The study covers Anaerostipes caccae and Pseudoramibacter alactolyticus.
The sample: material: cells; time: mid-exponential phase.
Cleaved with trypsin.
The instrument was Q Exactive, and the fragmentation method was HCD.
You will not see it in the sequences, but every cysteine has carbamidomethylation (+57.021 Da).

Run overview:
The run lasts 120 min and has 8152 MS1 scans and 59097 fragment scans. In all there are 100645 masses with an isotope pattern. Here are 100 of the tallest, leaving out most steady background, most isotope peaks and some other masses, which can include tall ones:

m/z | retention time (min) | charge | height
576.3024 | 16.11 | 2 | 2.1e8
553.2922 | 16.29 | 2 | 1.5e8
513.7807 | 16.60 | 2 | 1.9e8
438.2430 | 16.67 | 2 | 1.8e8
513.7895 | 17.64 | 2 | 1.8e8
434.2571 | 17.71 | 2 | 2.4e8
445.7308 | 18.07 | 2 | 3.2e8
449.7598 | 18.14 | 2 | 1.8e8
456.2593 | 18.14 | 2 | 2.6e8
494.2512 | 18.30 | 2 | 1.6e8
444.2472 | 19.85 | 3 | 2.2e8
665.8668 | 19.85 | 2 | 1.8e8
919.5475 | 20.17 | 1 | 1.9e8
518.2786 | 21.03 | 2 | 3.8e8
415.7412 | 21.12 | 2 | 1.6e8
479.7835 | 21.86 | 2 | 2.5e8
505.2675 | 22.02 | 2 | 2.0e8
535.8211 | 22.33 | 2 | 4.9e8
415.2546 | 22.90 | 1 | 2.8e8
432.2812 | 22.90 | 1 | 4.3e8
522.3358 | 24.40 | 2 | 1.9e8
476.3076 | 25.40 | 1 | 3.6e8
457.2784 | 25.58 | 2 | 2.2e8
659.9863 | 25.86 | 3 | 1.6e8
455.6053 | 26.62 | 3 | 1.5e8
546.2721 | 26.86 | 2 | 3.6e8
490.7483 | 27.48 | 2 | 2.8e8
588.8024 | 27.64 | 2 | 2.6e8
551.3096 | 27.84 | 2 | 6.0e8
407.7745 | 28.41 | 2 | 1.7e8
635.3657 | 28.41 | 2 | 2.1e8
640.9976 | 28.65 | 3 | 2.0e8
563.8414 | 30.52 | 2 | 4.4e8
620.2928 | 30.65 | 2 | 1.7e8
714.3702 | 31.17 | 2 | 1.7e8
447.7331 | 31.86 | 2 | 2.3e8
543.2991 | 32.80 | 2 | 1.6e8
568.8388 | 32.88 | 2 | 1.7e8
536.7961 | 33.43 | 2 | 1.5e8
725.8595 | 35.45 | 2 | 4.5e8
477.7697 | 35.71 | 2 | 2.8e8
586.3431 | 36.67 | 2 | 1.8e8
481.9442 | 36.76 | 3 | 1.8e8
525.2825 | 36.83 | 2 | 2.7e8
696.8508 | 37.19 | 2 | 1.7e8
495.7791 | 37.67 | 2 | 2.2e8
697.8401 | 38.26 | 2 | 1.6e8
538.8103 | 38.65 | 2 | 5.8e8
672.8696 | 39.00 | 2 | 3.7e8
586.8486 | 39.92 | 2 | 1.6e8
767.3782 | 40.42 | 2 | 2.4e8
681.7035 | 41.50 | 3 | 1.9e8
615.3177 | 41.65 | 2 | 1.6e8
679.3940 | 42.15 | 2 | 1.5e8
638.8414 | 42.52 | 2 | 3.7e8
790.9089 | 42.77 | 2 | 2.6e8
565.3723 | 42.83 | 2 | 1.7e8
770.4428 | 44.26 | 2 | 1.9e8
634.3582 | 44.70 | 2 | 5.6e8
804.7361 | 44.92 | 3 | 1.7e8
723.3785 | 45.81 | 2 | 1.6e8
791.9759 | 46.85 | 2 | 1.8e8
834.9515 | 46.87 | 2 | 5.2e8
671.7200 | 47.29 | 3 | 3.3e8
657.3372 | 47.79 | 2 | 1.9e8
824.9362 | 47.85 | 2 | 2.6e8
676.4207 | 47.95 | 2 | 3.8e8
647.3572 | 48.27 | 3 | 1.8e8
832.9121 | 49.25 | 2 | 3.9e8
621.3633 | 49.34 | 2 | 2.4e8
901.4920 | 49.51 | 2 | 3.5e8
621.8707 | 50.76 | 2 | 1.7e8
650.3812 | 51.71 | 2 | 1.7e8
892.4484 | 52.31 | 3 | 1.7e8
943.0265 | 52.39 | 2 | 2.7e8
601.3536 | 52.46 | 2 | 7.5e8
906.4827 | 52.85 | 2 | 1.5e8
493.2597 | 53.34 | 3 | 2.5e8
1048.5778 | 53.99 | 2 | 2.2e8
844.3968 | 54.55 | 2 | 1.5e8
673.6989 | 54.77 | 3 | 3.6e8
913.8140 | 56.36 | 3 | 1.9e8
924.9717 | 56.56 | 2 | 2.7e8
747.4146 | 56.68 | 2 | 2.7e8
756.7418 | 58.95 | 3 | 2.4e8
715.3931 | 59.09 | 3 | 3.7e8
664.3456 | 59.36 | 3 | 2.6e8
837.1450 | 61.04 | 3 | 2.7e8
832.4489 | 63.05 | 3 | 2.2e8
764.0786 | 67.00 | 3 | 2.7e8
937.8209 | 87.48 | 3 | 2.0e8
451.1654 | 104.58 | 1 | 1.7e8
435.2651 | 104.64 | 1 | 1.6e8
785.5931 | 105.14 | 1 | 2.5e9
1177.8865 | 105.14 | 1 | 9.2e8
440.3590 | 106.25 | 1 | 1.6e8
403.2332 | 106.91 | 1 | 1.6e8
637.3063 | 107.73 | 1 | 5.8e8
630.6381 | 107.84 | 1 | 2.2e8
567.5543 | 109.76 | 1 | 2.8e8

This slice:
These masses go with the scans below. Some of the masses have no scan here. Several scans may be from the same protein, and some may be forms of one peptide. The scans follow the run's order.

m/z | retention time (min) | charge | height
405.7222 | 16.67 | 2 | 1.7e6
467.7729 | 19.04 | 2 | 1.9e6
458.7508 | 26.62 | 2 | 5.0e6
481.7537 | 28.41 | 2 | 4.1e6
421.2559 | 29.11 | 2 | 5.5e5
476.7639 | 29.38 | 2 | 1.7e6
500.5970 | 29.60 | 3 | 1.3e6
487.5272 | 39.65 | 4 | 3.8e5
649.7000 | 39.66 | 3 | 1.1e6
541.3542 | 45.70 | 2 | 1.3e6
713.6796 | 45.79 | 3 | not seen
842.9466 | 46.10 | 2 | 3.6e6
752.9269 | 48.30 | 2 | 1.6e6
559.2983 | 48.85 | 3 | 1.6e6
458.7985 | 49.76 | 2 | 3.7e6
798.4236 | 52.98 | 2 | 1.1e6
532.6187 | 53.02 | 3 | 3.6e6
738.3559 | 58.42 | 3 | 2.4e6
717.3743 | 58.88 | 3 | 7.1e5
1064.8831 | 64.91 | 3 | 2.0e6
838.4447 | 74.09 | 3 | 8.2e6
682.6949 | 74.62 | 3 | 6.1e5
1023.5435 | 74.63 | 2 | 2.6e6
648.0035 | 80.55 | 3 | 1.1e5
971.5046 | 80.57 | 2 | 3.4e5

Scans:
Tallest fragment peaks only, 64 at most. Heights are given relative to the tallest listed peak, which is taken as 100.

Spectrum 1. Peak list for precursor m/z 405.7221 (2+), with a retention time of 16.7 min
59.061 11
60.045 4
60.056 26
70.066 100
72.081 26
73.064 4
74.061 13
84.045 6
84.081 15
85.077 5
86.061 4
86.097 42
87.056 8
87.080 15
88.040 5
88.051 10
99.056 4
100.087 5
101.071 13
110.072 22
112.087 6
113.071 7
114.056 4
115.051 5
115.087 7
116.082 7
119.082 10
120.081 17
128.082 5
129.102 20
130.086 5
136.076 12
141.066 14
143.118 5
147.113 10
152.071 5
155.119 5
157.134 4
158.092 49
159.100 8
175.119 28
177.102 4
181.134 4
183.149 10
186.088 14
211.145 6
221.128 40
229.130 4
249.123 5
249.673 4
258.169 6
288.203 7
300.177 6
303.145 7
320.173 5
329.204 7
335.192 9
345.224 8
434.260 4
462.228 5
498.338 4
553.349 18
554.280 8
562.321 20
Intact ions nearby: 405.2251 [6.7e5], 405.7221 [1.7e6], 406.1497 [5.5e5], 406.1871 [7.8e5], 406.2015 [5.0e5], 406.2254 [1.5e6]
Shortlist:
1) TFGAVSTK - 98%
Source protein: Large ribosomal subunit protein bL9 (rplI, B0MFQ7, Anaerostipes caccae)
Peaks accounted for: 60.045 is immonium S, 72.081 is immonium V, 74.061 is a1, 84.081 is immonium K-NH3, 120.081 is immonium F, 129.102 is y1-H2O, 130.086 is y1-NH3, 147.113 is y1, 221.128 is a2, 249.123 is b2, 335.192 is y3, 434.260 is y4, 562.321 is y6

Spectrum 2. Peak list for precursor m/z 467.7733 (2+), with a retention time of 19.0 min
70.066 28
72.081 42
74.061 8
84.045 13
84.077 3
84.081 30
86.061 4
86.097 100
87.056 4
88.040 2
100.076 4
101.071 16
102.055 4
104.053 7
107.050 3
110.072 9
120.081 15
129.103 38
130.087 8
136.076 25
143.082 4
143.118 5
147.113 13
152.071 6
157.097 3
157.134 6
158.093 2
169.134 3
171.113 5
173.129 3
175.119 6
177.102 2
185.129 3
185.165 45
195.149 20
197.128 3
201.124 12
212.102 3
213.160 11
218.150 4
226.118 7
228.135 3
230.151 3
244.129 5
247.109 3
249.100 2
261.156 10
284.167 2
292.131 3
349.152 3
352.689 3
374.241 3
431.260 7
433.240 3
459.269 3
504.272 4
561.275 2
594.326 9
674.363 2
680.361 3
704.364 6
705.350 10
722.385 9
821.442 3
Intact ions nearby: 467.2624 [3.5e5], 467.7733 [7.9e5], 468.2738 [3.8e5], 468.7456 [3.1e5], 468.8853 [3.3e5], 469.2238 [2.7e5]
Shortlist:
1) LVQYGLNK - 99%
Source protein: Galactose-1-phosphate uridylyltransferase (galT, B0MBH9, Anaerostipes caccae)
Peaks accounted for: 72.081 is immonium V, 84.045 is immonium Q-NH3, 84.081 is immonium K-NH3, 86.097 is immonium L/I, 87.056 is immonium N, 101.071 is immonium Q, 129.103 is y1-H2O, 130.087 is y1-NH3, 136.076 is immonium Y, 143.118 is internal-GL-CO, 147.113 is y1, 171.113 is internal-GL, 185.165 is a2, 195.149 is b2-H2O, 213.160 is b2, 228.135 is internal-VQ, 244.129 is y2-NH3, 261.156 is y2, 292.131 is internal-QY, 349.152 is internal-QYG, 374.241 is y3, 431.260 is y4, 594.326 is y5, 722.385 is y6

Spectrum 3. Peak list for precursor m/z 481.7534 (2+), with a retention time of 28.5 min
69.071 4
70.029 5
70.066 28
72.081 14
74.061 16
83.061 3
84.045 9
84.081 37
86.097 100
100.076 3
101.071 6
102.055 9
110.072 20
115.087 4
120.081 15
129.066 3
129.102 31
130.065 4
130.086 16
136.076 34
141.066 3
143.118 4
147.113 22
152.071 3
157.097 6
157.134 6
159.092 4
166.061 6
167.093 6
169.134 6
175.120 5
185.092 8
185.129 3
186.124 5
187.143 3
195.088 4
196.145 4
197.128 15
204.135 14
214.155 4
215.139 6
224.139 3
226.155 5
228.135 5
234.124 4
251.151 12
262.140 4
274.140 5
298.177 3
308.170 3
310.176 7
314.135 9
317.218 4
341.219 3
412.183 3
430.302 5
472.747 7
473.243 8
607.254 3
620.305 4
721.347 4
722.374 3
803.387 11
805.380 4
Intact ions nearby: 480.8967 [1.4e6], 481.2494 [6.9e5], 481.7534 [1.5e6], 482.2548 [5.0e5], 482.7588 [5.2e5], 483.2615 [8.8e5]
Shortlist:
1) QLTFYYK - 99%
Source protein: Uncharacterized protein (ANACAC_00135, B0M9G8, Anaerostipes caccae)
Peaks accounted for: 74.061 is immonium T, 84.045 is immonium Q-NH3, 84.081 is immonium K-NH3, 86.097 is immonium L/I, 101.071 is a1, 120.081 is immonium F, 129.102 is y1-H2O, 130.086 is y1-NH3, 136.076 is immonium Y, 147.113 is y1, 214.155 is a2, 224.139 is b2-H2O, 310.176 is y2, 472.747 is p-H2O 2+, 473.243 is y3, 620.305 is y4, 721.347 is y5

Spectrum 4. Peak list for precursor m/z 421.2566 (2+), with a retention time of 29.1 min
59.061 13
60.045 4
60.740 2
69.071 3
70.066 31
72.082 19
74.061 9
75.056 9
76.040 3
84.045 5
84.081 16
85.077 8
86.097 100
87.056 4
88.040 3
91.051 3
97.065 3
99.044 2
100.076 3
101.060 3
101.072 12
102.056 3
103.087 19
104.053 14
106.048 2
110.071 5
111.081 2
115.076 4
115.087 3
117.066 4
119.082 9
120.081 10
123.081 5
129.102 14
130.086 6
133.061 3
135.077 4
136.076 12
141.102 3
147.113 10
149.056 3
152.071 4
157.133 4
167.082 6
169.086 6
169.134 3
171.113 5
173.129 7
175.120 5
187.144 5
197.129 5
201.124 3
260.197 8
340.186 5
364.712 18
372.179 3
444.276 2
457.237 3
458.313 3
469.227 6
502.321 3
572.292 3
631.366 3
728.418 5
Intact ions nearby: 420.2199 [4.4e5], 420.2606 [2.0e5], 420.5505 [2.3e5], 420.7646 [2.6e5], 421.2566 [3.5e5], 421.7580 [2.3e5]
Shortlist:
1) LPEIEIK - 70%
Source protein: Type III pantothenate kinase (coaX, B0M9C5, Anaerostipes caccae), if the peptide is right
Peaks accounted for: 70.066 is immonium P, 84.045 is immonium E-H2O, 84.081 is immonium K-NH3, 86.097 is immonium L/I, 102.056 is immonium E, 129.102 is y1-H2O, 130.086 is y1-NH3, 147.113 is y1, 260.197 is y2, 340.186 is b3, 364.712 is y6 2+, 372.179 is internal-EIE, 469.227 is internal-PEIE, 502.321 is y4, 631.366 is y5, 728.418 is y6

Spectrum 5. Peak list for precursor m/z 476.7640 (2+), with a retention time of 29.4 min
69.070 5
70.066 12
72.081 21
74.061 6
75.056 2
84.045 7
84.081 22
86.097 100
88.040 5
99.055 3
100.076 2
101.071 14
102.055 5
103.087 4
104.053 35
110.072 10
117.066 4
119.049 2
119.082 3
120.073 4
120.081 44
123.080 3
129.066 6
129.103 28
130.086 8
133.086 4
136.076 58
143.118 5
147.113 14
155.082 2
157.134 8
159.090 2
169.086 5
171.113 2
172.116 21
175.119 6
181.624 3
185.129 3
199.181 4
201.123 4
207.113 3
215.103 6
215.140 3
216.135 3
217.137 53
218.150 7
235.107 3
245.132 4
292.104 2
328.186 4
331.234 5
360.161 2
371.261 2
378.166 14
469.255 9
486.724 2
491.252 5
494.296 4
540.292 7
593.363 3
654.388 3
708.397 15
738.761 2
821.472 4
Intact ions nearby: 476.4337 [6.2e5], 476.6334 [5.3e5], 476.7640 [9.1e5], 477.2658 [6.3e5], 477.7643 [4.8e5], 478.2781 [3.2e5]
Shortlist:
1) MIDVYIAK - 99%
Source protein: Galactose-1-phosphate uridylyltransferase (galT, B0MBH9, Anaerostipes caccae)
Peaks accounted for: 72.081 is immonium V, 84.081 is immonium K-NH3, 86.097 is immonium L/I, 88.040 is immonium D, 104.053 is immonium M, 129.103 is y1-H2O, 130.086 is y1-NH3, 136.076 is immonium Y, 147.113 is y1, 157.134 is internal-IA-CO, 185.129 is internal-IA, 201.123 is y2-NH3, 215.103 is internal-DV, 217.137 is a2, 218.150 is y2, 245.132 is b2, 328.186 is internal-IDV, 331.234 is y3, 360.161 is b3, 378.166 is internal-DVY, 491.252 is internal-IDVY, 494.296 is y4, 593.363 is y5, 708.397 is y6, 821.472 is y7

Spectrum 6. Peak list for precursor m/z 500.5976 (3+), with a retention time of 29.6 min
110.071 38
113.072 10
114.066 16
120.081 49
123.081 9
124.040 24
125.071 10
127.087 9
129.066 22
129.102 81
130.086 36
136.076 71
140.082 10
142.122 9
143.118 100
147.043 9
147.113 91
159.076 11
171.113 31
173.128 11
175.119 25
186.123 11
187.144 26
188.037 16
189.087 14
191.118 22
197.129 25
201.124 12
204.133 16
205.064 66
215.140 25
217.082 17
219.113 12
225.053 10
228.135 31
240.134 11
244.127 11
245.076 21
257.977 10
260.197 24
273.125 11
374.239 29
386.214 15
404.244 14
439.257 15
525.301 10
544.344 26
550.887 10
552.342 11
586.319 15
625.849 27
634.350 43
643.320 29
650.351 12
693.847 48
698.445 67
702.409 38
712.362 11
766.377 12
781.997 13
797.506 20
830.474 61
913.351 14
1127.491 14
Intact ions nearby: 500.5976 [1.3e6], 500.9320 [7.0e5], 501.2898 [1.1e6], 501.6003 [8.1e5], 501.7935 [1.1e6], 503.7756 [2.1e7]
Shortlist:
1) LTDEAYDRYIIK - 99%
Source protein: Galactose-1-phosphate uridylyltransferase (galT, B0MBH9, Anaerostipes caccae)
Peaks accounted for: 129.102 is y1-H2O, 130.086 is y1-NH3, 136.076 is immonium Y, 147.113 is y1, 187.144 is y3 2+, 197.129 is b2-H2O, 215.140 is b2, 260.197 is y2, 404.244 is y6 2+, 643.320 is y10 2+, 693.847 is y11 2+, 1127.491 is b9

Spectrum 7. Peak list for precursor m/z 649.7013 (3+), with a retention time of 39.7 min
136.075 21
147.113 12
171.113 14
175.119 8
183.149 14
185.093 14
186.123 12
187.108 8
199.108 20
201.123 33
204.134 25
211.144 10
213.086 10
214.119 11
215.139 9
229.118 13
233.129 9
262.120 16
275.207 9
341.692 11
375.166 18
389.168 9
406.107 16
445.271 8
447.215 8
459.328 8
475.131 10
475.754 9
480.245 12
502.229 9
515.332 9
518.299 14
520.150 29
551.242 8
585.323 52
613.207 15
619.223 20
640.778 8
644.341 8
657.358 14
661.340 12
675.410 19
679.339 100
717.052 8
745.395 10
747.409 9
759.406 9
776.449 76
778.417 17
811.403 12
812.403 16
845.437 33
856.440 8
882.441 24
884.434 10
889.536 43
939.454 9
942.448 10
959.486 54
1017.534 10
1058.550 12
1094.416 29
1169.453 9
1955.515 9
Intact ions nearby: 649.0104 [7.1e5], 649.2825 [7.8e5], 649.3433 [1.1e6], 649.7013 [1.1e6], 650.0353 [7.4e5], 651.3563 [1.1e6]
Shortlist:
1) KVEDLPYNVLTSEALKK - 99%
Source protein: Diaminopropionate ammonia-lyase (dpaL, B0MJH2, Anaerostipes caccae)
Peaks accounted for: 136.075 is immonium Y, 147.113 is y1, 211.144 is b2-NH3, 275.207 is y2, 341.692 is b6 2+, 375.166 is internal-PYN, 389.168 is internal-TSEA, 445.271 is y8 2+, 459.328 is y4, 480.245 is b8 2+, 585.323 is b5, 776.449 is y7, 845.437 is b7, 889.536 is y8, 942.448 is b8-NH3, 959.486 is b8, 1058.550 is b9

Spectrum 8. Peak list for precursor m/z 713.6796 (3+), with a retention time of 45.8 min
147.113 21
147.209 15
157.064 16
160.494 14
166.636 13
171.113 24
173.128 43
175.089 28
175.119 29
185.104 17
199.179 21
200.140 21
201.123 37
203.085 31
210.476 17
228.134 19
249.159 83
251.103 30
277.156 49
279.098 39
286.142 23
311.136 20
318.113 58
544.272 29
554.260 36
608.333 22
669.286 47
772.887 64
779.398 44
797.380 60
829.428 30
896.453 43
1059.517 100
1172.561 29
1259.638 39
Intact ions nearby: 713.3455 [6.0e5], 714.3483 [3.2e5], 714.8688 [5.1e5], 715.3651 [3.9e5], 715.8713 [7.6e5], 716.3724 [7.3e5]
Shortlist:
1) MADYLGLDSIYVKDESYR as its M+1 isotope - 99%
Source protein: Diaminopropionate ammonia-lyase (dpaL, B0MJH2, Anaerostipes caccae)
Peaks accounted for: 171.113 is internal-LG, 173.128 is internal-SI-CO, 175.089 is a2, 175.119 is y1, 201.123 is internal-SI, 203.085 is b2, 249.159 is internal-YL-CO, 251.103 is internal-SY, 277.156 is internal-YL, 279.098 is internal-DY, 286.142 is internal-GLD, 318.113 is b3, 554.260 is y4, 669.286 is y5, 772.887 is y13 2+, 797.380 is y6, 829.428 is y14 2+, 896.453 is y7, 1059.517 is y8, 1259.638 is y10

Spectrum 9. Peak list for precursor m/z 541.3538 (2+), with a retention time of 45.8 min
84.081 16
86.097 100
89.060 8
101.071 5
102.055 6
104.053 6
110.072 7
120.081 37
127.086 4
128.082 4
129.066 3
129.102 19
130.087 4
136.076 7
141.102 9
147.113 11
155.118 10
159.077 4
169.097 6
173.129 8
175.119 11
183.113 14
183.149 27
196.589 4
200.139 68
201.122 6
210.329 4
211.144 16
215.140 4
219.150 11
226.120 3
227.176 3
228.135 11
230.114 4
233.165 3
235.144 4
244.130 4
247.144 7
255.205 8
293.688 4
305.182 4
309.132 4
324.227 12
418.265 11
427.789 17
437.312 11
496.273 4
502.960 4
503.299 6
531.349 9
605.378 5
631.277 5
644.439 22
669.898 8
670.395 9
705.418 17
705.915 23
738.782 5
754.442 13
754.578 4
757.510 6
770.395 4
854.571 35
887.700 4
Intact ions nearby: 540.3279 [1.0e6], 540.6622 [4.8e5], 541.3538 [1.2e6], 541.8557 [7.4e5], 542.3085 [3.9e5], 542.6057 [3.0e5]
Shortlist:
1) NIPIIILSAK - 99%
Source protein: Stage 0 sporulation protein A homolog (ANACAC_01063, B0MBP2, Anaerostipes caccae)
Peaks accounted for: 84.081 is immonium K-NH3, 86.097 is immonium L/I, 129.102 is y1-H2O, 130.087 is y1-NH3, 147.113 is y1, 159.077 is internal-SA, 183.149 is internal-IP-CO, 200.139 is a2, 201.122 is y2-NH3, 211.144 is internal-IP, 227.176 is internal-II, 228.135 is b2, 305.182 is y3, 324.227 is internal-IPI, 418.265 is y4, 427.789 is y8 2+, 437.312 is internal-IPII, 531.349 is y5, 644.439 is y6, 854.571 is y8

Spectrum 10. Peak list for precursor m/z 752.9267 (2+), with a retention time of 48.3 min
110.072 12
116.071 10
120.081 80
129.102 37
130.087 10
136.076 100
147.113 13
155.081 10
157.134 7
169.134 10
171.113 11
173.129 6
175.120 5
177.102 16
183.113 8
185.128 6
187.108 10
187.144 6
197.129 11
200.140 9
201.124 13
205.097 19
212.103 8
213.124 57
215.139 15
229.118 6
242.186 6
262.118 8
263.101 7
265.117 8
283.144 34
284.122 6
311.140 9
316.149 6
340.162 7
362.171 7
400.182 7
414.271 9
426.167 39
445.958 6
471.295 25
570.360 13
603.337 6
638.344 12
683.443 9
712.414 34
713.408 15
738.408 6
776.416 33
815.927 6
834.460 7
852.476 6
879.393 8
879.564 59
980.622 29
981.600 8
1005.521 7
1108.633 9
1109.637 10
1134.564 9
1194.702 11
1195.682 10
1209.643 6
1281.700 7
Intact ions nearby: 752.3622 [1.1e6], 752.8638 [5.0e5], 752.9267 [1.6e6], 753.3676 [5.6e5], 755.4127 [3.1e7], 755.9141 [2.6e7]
Shortlist:
1) YFDVTPVIVGPGIK - 99%
Source protein: Type III pantothenate kinase (coaX, B0M9C5, Anaerostipes caccae)
Peaks accounted for: 120.081 is immonium F, 129.102 is y1-H2O, 130.087 is y1-NH3, 136.076 is immonium Y, 147.113 is y1, 155.081 is internal-GP, 169.134 is internal-PV-CO, 171.113 is internal-GI, 173.129 is internal-VT-CO, 183.113 is internal-VT-H2O, 197.129 is internal-PV, 201.124 is internal-VT, 212.103 is internal-GPG, 242.186 is y2-H2O, 263.101 is internal-FD, 283.144 is a2, 311.140 is b2, 316.149 is internal-DVT, 362.171 is internal-FDV, 414.271 is y4, 426.167 is b3, 471.295 is y5, 570.360 is y6, 683.443 is y7, 879.564 is y9, 980.622 is y10, 1194.702 is y12

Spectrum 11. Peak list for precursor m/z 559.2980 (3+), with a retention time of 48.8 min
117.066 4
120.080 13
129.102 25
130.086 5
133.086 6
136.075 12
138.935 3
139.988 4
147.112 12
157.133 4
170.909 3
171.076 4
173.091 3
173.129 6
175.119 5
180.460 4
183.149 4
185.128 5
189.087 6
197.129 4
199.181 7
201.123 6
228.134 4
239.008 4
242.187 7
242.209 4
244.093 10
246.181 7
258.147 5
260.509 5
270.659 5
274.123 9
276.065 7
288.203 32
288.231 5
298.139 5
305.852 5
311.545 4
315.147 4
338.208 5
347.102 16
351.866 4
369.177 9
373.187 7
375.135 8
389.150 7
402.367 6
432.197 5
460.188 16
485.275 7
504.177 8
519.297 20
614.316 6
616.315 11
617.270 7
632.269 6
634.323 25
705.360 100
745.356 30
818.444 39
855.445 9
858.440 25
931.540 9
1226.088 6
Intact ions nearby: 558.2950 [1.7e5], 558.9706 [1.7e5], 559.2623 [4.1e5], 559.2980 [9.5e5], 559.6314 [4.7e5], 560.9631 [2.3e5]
Shortlist:
1) LKNEMELLADCLVK - 99%
Source protein: Galactose-1-phosphate uridylyltransferase (galT, B0MBH9, Anaerostipes caccae)
Peaks accounted for: 129.102 is y1-H2O, 130.086 is y1-NH3, 147.112 is y1, 157.133 is internal-LA-CO, 185.128 is internal-LA, 242.187 is b2, 244.093 is internal-NE, 246.181 is y2, 274.123 is internal-CL, 276.065 is internal-DC, 347.102 is internal-ADC, 375.135 is internal-NEM, 389.150 is internal-DCL, 460.188 is internal-LADC, 485.275 is b4, 504.177 is internal-NEME, 519.297 is y4, 616.315 is b5, 634.323 is y5, 705.360 is y6, 745.356 is b6, 818.444 is y7, 858.440 is b7

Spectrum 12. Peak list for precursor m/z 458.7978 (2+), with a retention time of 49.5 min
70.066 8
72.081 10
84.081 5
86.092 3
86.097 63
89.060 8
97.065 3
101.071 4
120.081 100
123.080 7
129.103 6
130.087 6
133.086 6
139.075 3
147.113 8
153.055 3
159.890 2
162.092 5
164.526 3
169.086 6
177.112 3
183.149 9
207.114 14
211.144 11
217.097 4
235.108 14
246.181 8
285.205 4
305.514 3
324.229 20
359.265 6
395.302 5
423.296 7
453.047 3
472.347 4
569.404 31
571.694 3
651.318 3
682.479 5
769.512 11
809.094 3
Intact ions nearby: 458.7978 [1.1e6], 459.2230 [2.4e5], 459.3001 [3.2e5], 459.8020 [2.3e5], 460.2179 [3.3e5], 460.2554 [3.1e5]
Shortlist:
1) FSLPLLVK - 99%
Source protein: DegT/DnrJ/EryC1/StrS aminotransferase family protein (ANACAC_00204, B0M9A2, Anaerostipes caccae)
Peaks accounted for: 70.066 is immonium P, 72.081 is immonium V, 84.081 is immonium K-NH3, 86.097 is immonium L/I, 120.081 is immonium F, 129.103 is y1-H2O, 130.087 is y1-NH3, 147.113 is y1, 183.149 is internal-LP-CO, 207.114 is a2, 211.144 is internal-LP, 217.097 is b2-H2O, 235.108 is b2, 246.181 is y2, 285.205 is y5 2+, 324.229 is internal-LPL, 359.265 is y3, 423.296 is internal-PLLV, 472.347 is y4, 569.404 is y5, 682.479 is y6, 769.512 is y7

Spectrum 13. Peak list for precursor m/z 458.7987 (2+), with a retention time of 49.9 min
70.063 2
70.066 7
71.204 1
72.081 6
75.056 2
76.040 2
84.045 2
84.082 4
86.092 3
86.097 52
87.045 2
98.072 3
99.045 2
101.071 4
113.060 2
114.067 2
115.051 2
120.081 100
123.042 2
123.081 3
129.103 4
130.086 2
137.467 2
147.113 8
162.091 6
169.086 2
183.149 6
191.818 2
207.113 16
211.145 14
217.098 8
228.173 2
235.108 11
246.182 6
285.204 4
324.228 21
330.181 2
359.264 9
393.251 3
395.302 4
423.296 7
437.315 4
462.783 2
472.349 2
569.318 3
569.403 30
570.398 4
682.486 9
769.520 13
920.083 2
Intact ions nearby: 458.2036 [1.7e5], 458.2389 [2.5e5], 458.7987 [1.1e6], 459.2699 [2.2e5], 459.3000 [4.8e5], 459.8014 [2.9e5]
Same precursor as scan 12 and at about the same time. Recurring here: scan 12's y1, y2, y3, y4, y5, y5 2+, y6 and y7.
Shortlist:
1) FSLPLLVK - 99%
Source protein: DegT/DnrJ/EryC1/StrS aminotransferase family protein (ANACAC_00204, B0M9A2, Anaerostipes caccae)
Peaks accounted for: 70.066 is immonium P, 72.081 is immonium V, 84.082 is immonium K-NH3, 86.097 is immonium L/I, 120.081 is immonium F, 129.103 is y1-H2O, 130.086 is y1-NH3, 147.113 is y1, 183.149 is internal-LP-CO, 207.113 is a2, 211.145 is internal-LP, 217.098 is b2-H2O, 228.173 is y2-H2O, 235.108 is b2, 246.182 is y2, 285.204 is y5 2+, 324.228 is internal-LPL, 330.181 is b3-H2O, 359.264 is y3, 423.296 is internal-PLLV, 437.315 is internal-LPLL, 472.349 is y4, 569.403 is y5, 682.486 is y6, 769.520 is y7

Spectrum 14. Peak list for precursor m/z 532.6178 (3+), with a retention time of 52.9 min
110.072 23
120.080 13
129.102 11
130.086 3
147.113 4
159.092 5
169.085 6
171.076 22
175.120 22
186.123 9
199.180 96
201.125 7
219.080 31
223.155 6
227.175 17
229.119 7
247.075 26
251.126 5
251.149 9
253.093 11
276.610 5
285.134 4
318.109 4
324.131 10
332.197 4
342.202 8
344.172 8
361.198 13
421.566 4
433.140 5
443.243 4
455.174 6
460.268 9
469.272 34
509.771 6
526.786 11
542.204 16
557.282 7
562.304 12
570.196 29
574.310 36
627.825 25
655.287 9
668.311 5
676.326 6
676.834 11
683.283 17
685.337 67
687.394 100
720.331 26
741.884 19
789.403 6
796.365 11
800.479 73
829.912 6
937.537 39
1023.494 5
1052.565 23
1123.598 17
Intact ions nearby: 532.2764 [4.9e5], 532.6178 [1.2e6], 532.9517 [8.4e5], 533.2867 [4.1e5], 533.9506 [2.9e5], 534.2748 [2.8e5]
Shortlist:
1) LIDMADHILNVWR - 99%
Source protein: Galactose-1-phosphate uridylyltransferase (galT, B0MBH9, Anaerostipes caccae)
Peaks accounted for: 110.072 is immonium H, 159.092 is immonium W, 175.120 is y1, 199.180 is a2, 201.125 is internal-ID-CO, 219.080 is internal-DM-CO, 223.155 is internal-HI-CO, 227.175 is b2, 229.119 is internal-ID, 247.075 is internal-DM, 251.149 is internal-HI, 253.093 is internal-DH, 318.109 is internal-DMA, 324.131 is internal-ADH, 342.202 is b3, 344.172 is y2-NH3, 361.198 is y2, 433.140 is internal-DMAD, 443.243 is y3-NH3, 455.174 is internal-MADH, 460.268 is y3, 469.272 is y7 2+, 526.786 is y8 2+, 557.282 is y4-NH3, 562.304 is y9 2+, 574.310 is y4, 627.825 is y10 2+, 676.326 is y11-H2O 2+, 685.337 is y11 2+, 687.394 is y5, 741.884 is y12 2+, 796.365 is b7, 800.479 is y6, 937.537 is y7, 1052.565 is y8, 1123.598 is y9

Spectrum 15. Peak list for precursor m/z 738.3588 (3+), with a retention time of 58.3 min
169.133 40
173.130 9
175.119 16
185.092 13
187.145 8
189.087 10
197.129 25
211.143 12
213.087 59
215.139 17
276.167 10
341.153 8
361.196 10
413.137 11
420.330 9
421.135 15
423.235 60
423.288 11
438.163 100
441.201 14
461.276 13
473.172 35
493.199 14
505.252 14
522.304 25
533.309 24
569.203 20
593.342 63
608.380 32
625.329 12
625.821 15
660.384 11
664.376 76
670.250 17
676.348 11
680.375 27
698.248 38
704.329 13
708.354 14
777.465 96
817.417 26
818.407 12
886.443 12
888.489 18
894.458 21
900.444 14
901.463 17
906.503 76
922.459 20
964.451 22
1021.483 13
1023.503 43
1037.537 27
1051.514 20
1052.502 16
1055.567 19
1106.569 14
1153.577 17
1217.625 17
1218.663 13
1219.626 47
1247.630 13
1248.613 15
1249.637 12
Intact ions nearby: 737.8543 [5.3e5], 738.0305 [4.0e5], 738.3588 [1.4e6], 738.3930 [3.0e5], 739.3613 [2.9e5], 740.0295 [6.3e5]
Shortlist: no confident match

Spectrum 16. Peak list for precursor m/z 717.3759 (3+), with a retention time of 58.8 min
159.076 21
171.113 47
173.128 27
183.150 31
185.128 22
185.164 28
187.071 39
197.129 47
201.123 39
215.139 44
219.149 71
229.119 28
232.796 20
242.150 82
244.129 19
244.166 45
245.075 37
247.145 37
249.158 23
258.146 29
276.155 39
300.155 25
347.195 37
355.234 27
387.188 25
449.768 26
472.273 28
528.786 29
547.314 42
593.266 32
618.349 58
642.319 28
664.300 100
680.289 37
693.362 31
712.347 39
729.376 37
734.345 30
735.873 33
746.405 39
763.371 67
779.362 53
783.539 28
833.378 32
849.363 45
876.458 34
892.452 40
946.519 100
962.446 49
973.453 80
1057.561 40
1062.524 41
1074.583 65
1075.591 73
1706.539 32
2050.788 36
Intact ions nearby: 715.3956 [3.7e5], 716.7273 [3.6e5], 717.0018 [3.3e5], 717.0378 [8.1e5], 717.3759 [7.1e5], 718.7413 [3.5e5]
Shortlist:
1) FVTEDEQLIQSLQASIAEK as its M+1 isotope - 99%
Source protein: Transcriptional regulator, GntR family (ANACAC_00925, B0MBY2, Anaerostipes caccae)
Peaks accounted for: 219.149 is a2, 247.145 is b2, 258.146 is y2-H2O, 276.155 is y2, 347.195 is y3, 355.234 is internal-QLI, 528.786 is y10-H2O 2+, 547.314 is y5, 618.349 is y6, 729.376 is y7-NH3, 746.405 is y7, 849.363 is b7, 892.452 is y16-H2O 2+, 946.519 is y9, 962.446 is b8, 1057.561 is y10-NH3, 1074.583 is y10, 1075.591 is y10 M+1

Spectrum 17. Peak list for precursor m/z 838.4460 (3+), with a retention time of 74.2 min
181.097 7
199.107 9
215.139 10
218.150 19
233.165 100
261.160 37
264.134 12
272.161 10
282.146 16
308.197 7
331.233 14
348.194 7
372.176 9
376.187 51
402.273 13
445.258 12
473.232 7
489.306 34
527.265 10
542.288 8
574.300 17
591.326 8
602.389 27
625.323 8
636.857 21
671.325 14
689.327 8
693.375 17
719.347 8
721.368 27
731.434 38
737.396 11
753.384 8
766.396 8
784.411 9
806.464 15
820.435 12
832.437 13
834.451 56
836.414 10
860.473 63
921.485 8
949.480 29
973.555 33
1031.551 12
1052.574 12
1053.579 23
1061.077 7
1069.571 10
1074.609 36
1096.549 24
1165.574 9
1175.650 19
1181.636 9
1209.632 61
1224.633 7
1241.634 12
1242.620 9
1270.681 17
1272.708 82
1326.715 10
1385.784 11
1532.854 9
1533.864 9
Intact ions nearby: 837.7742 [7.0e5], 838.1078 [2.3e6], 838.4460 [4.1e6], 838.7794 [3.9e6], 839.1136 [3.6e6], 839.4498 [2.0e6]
Shortlist: no reliable match

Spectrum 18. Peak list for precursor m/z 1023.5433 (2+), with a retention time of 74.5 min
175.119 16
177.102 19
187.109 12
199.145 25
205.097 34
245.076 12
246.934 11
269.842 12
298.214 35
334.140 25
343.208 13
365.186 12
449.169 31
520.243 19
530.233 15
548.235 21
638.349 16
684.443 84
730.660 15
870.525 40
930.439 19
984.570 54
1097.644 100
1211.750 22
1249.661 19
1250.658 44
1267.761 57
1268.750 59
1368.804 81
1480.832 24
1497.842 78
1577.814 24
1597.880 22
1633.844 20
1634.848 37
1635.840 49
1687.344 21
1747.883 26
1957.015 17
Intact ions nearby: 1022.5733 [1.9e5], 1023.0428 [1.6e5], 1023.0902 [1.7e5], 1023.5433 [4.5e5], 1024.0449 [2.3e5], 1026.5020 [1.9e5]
Shortlist:
1) GFEDVETGILNWPLSVLR as its M+1 isotope - 99%
Source protein: Galactose-1-phosphate uridylyltransferase (galT, B0MBH9, Anaerostipes caccae)
Peaks accounted for: 175.119 is y1, 177.102 is a2, 187.109 is internal-SV, 205.097 is b2, 245.076 is internal-ED, 334.140 is b3, 449.169 is b4, 520.243 is a5, 530.233 is b5-H2O, 548.235 is b5, 684.443 is y6, 870.525 is y7, 984.570 is y8, 1097.644 is y9, 1267.761 is y11, 1368.804 is y12, 1480.832 is y13-NH3, 1497.842 is y13

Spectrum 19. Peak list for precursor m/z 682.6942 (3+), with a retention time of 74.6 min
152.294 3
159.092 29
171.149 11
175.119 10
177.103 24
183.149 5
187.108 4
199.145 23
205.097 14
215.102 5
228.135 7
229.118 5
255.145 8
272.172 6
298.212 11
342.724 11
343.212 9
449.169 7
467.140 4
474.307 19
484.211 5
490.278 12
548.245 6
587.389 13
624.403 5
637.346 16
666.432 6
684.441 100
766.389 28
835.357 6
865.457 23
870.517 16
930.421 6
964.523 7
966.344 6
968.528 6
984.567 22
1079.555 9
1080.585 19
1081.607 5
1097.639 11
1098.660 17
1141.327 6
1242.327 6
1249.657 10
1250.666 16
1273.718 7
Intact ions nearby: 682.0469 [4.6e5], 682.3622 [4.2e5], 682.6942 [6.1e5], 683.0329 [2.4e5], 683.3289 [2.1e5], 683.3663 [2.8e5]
Shortlist:
1) GFEDVETGILNWPLSVLR as its M+1 isotope - 98%
Source protein: Galactose-1-phosphate uridylyltransferase (galT, B0MBH9, Anaerostipes caccae)
Peaks accounted for: 159.092 is immonium W, 175.119 is y1, 177.103 is a2, 187.108 is internal-SV, 205.097 is b2, 215.102 is internal-DV, 228.135 is internal-LN, 229.118 is internal-VE, 342.724 is y6 2+, 449.169 is b4, 474.307 is y4, 548.245 is b5, 587.389 is y5, 666.432 is y6-H2O, 684.441 is y6, 835.357 is b8, 870.517 is y7, 930.421 is b9-H2O, 984.567 is y8, 1097.639 is y9

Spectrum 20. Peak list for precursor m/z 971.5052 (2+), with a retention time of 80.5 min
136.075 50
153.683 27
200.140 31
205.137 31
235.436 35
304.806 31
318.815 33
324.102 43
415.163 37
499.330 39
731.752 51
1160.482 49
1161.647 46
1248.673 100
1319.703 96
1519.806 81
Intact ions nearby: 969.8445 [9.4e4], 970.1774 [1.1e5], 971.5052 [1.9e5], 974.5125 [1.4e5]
Shortlist:
1) YCVSLASGLDALWIAFR - 90%
Source protein: DegT/DnrJ/EryC1/StrS aminotransferase family protein (ANACAC_00204, B0M9A2, Anaerostipes caccae)
Peaks accounted for: 136.075 is immonium Y, 324.102 is b2, 1161.647 is y10, 1248.673 is y11, 1319.703 is y12, 1519.806 is y14

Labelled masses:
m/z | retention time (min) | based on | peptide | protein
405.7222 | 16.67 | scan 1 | TFGAVSTK | rplI
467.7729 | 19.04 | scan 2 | LVQYGLNK | galT
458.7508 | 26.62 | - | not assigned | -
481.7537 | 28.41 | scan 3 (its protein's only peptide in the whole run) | QLTFYYK | Uncharacterized protein (B0M9G8) (rests on one peptide)
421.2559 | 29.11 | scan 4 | LPEIEIK (uncertain) | coaX, if the peptide is right
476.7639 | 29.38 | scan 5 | MIDVYIAK | galT
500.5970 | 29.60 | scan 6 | LTDEAYDRYIIK | galT
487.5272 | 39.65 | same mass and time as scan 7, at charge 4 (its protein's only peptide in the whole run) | KVEDLPYNVLTSEALKK | dpaL (rests on one peptide)
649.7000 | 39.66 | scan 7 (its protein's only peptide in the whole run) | KVEDLPYNVLTSEALKK | dpaL (rests on one peptide)
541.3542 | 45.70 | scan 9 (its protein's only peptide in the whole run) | NIPIIILSAK | Stage 0 sporulation protein A homolog (B0MBP2) (rests on one peptide)
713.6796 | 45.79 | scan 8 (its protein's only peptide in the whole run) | MADYLGLDSIYVKDESYR as its M+1 isotope | dpaL (rests on one peptide)
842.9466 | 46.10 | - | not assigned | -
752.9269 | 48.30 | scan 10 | YFDVTPVIVGPGIK | coaX
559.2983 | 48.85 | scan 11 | LKNEMELLADCLVK | galT
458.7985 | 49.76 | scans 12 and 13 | FSLPLLVK | DegT/DnrJ/EryC1/StrS aminotransferase family protein (B0M9A2)
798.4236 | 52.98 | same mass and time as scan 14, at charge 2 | LIDMADHILNVWR | galT
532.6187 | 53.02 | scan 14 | LIDMADHILNVWR | galT
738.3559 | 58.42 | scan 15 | not assigned | -
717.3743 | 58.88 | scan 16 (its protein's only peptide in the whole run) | FVTEDEQLIQSLQASIAEK as its M+1 isotope | Transcriptional regulator, GntR family (B0MBY2) (rests on one peptide)
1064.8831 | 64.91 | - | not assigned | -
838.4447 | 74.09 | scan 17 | not assigned | -
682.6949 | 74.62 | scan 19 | GFEDVETGILNWPLSVLR as its M+1 isotope | galT
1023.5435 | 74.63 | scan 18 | GFEDVETGILNWPLSVLR as its M+1 isotope | galT
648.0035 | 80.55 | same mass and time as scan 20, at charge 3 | YCVSLASGLDALWIAFR | DegT/DnrJ/EryC1/StrS aminotransferase family protein (B0M9A2)
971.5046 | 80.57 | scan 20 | YCVSLASGLDALWIAFR | DegT/DnrJ/EryC1/StrS aminotransferase family protein (B0M9A2)

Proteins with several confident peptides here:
- Scans 2, 5, 6, 11, 14, 18 and 19: 6 peptides of Galactose-1-phosphate uridylyltransferase (galT, B0MBH9, Anaerostipes caccae). These scans cover residues 1-16, 59-70, 294-311, 320-332 and 413-426 of its 500 residues.
- Scans 7 and 8: 2 peptides of Diaminopropionate ammonia-lyase (dpaL, B0MJH2, Anaerostipes caccae). These scans cover residues 51-68 and 94-110 of its 401 residues.
- Scans 12, 13 and 20: 2 peptides of DegT/DnrJ/EryC1/StrS aminotransferase family protein (ANACAC_00204, B0M9A2, Anaerostipes caccae). These scans cover residues 53-69 and 268-275 of its 363 residues.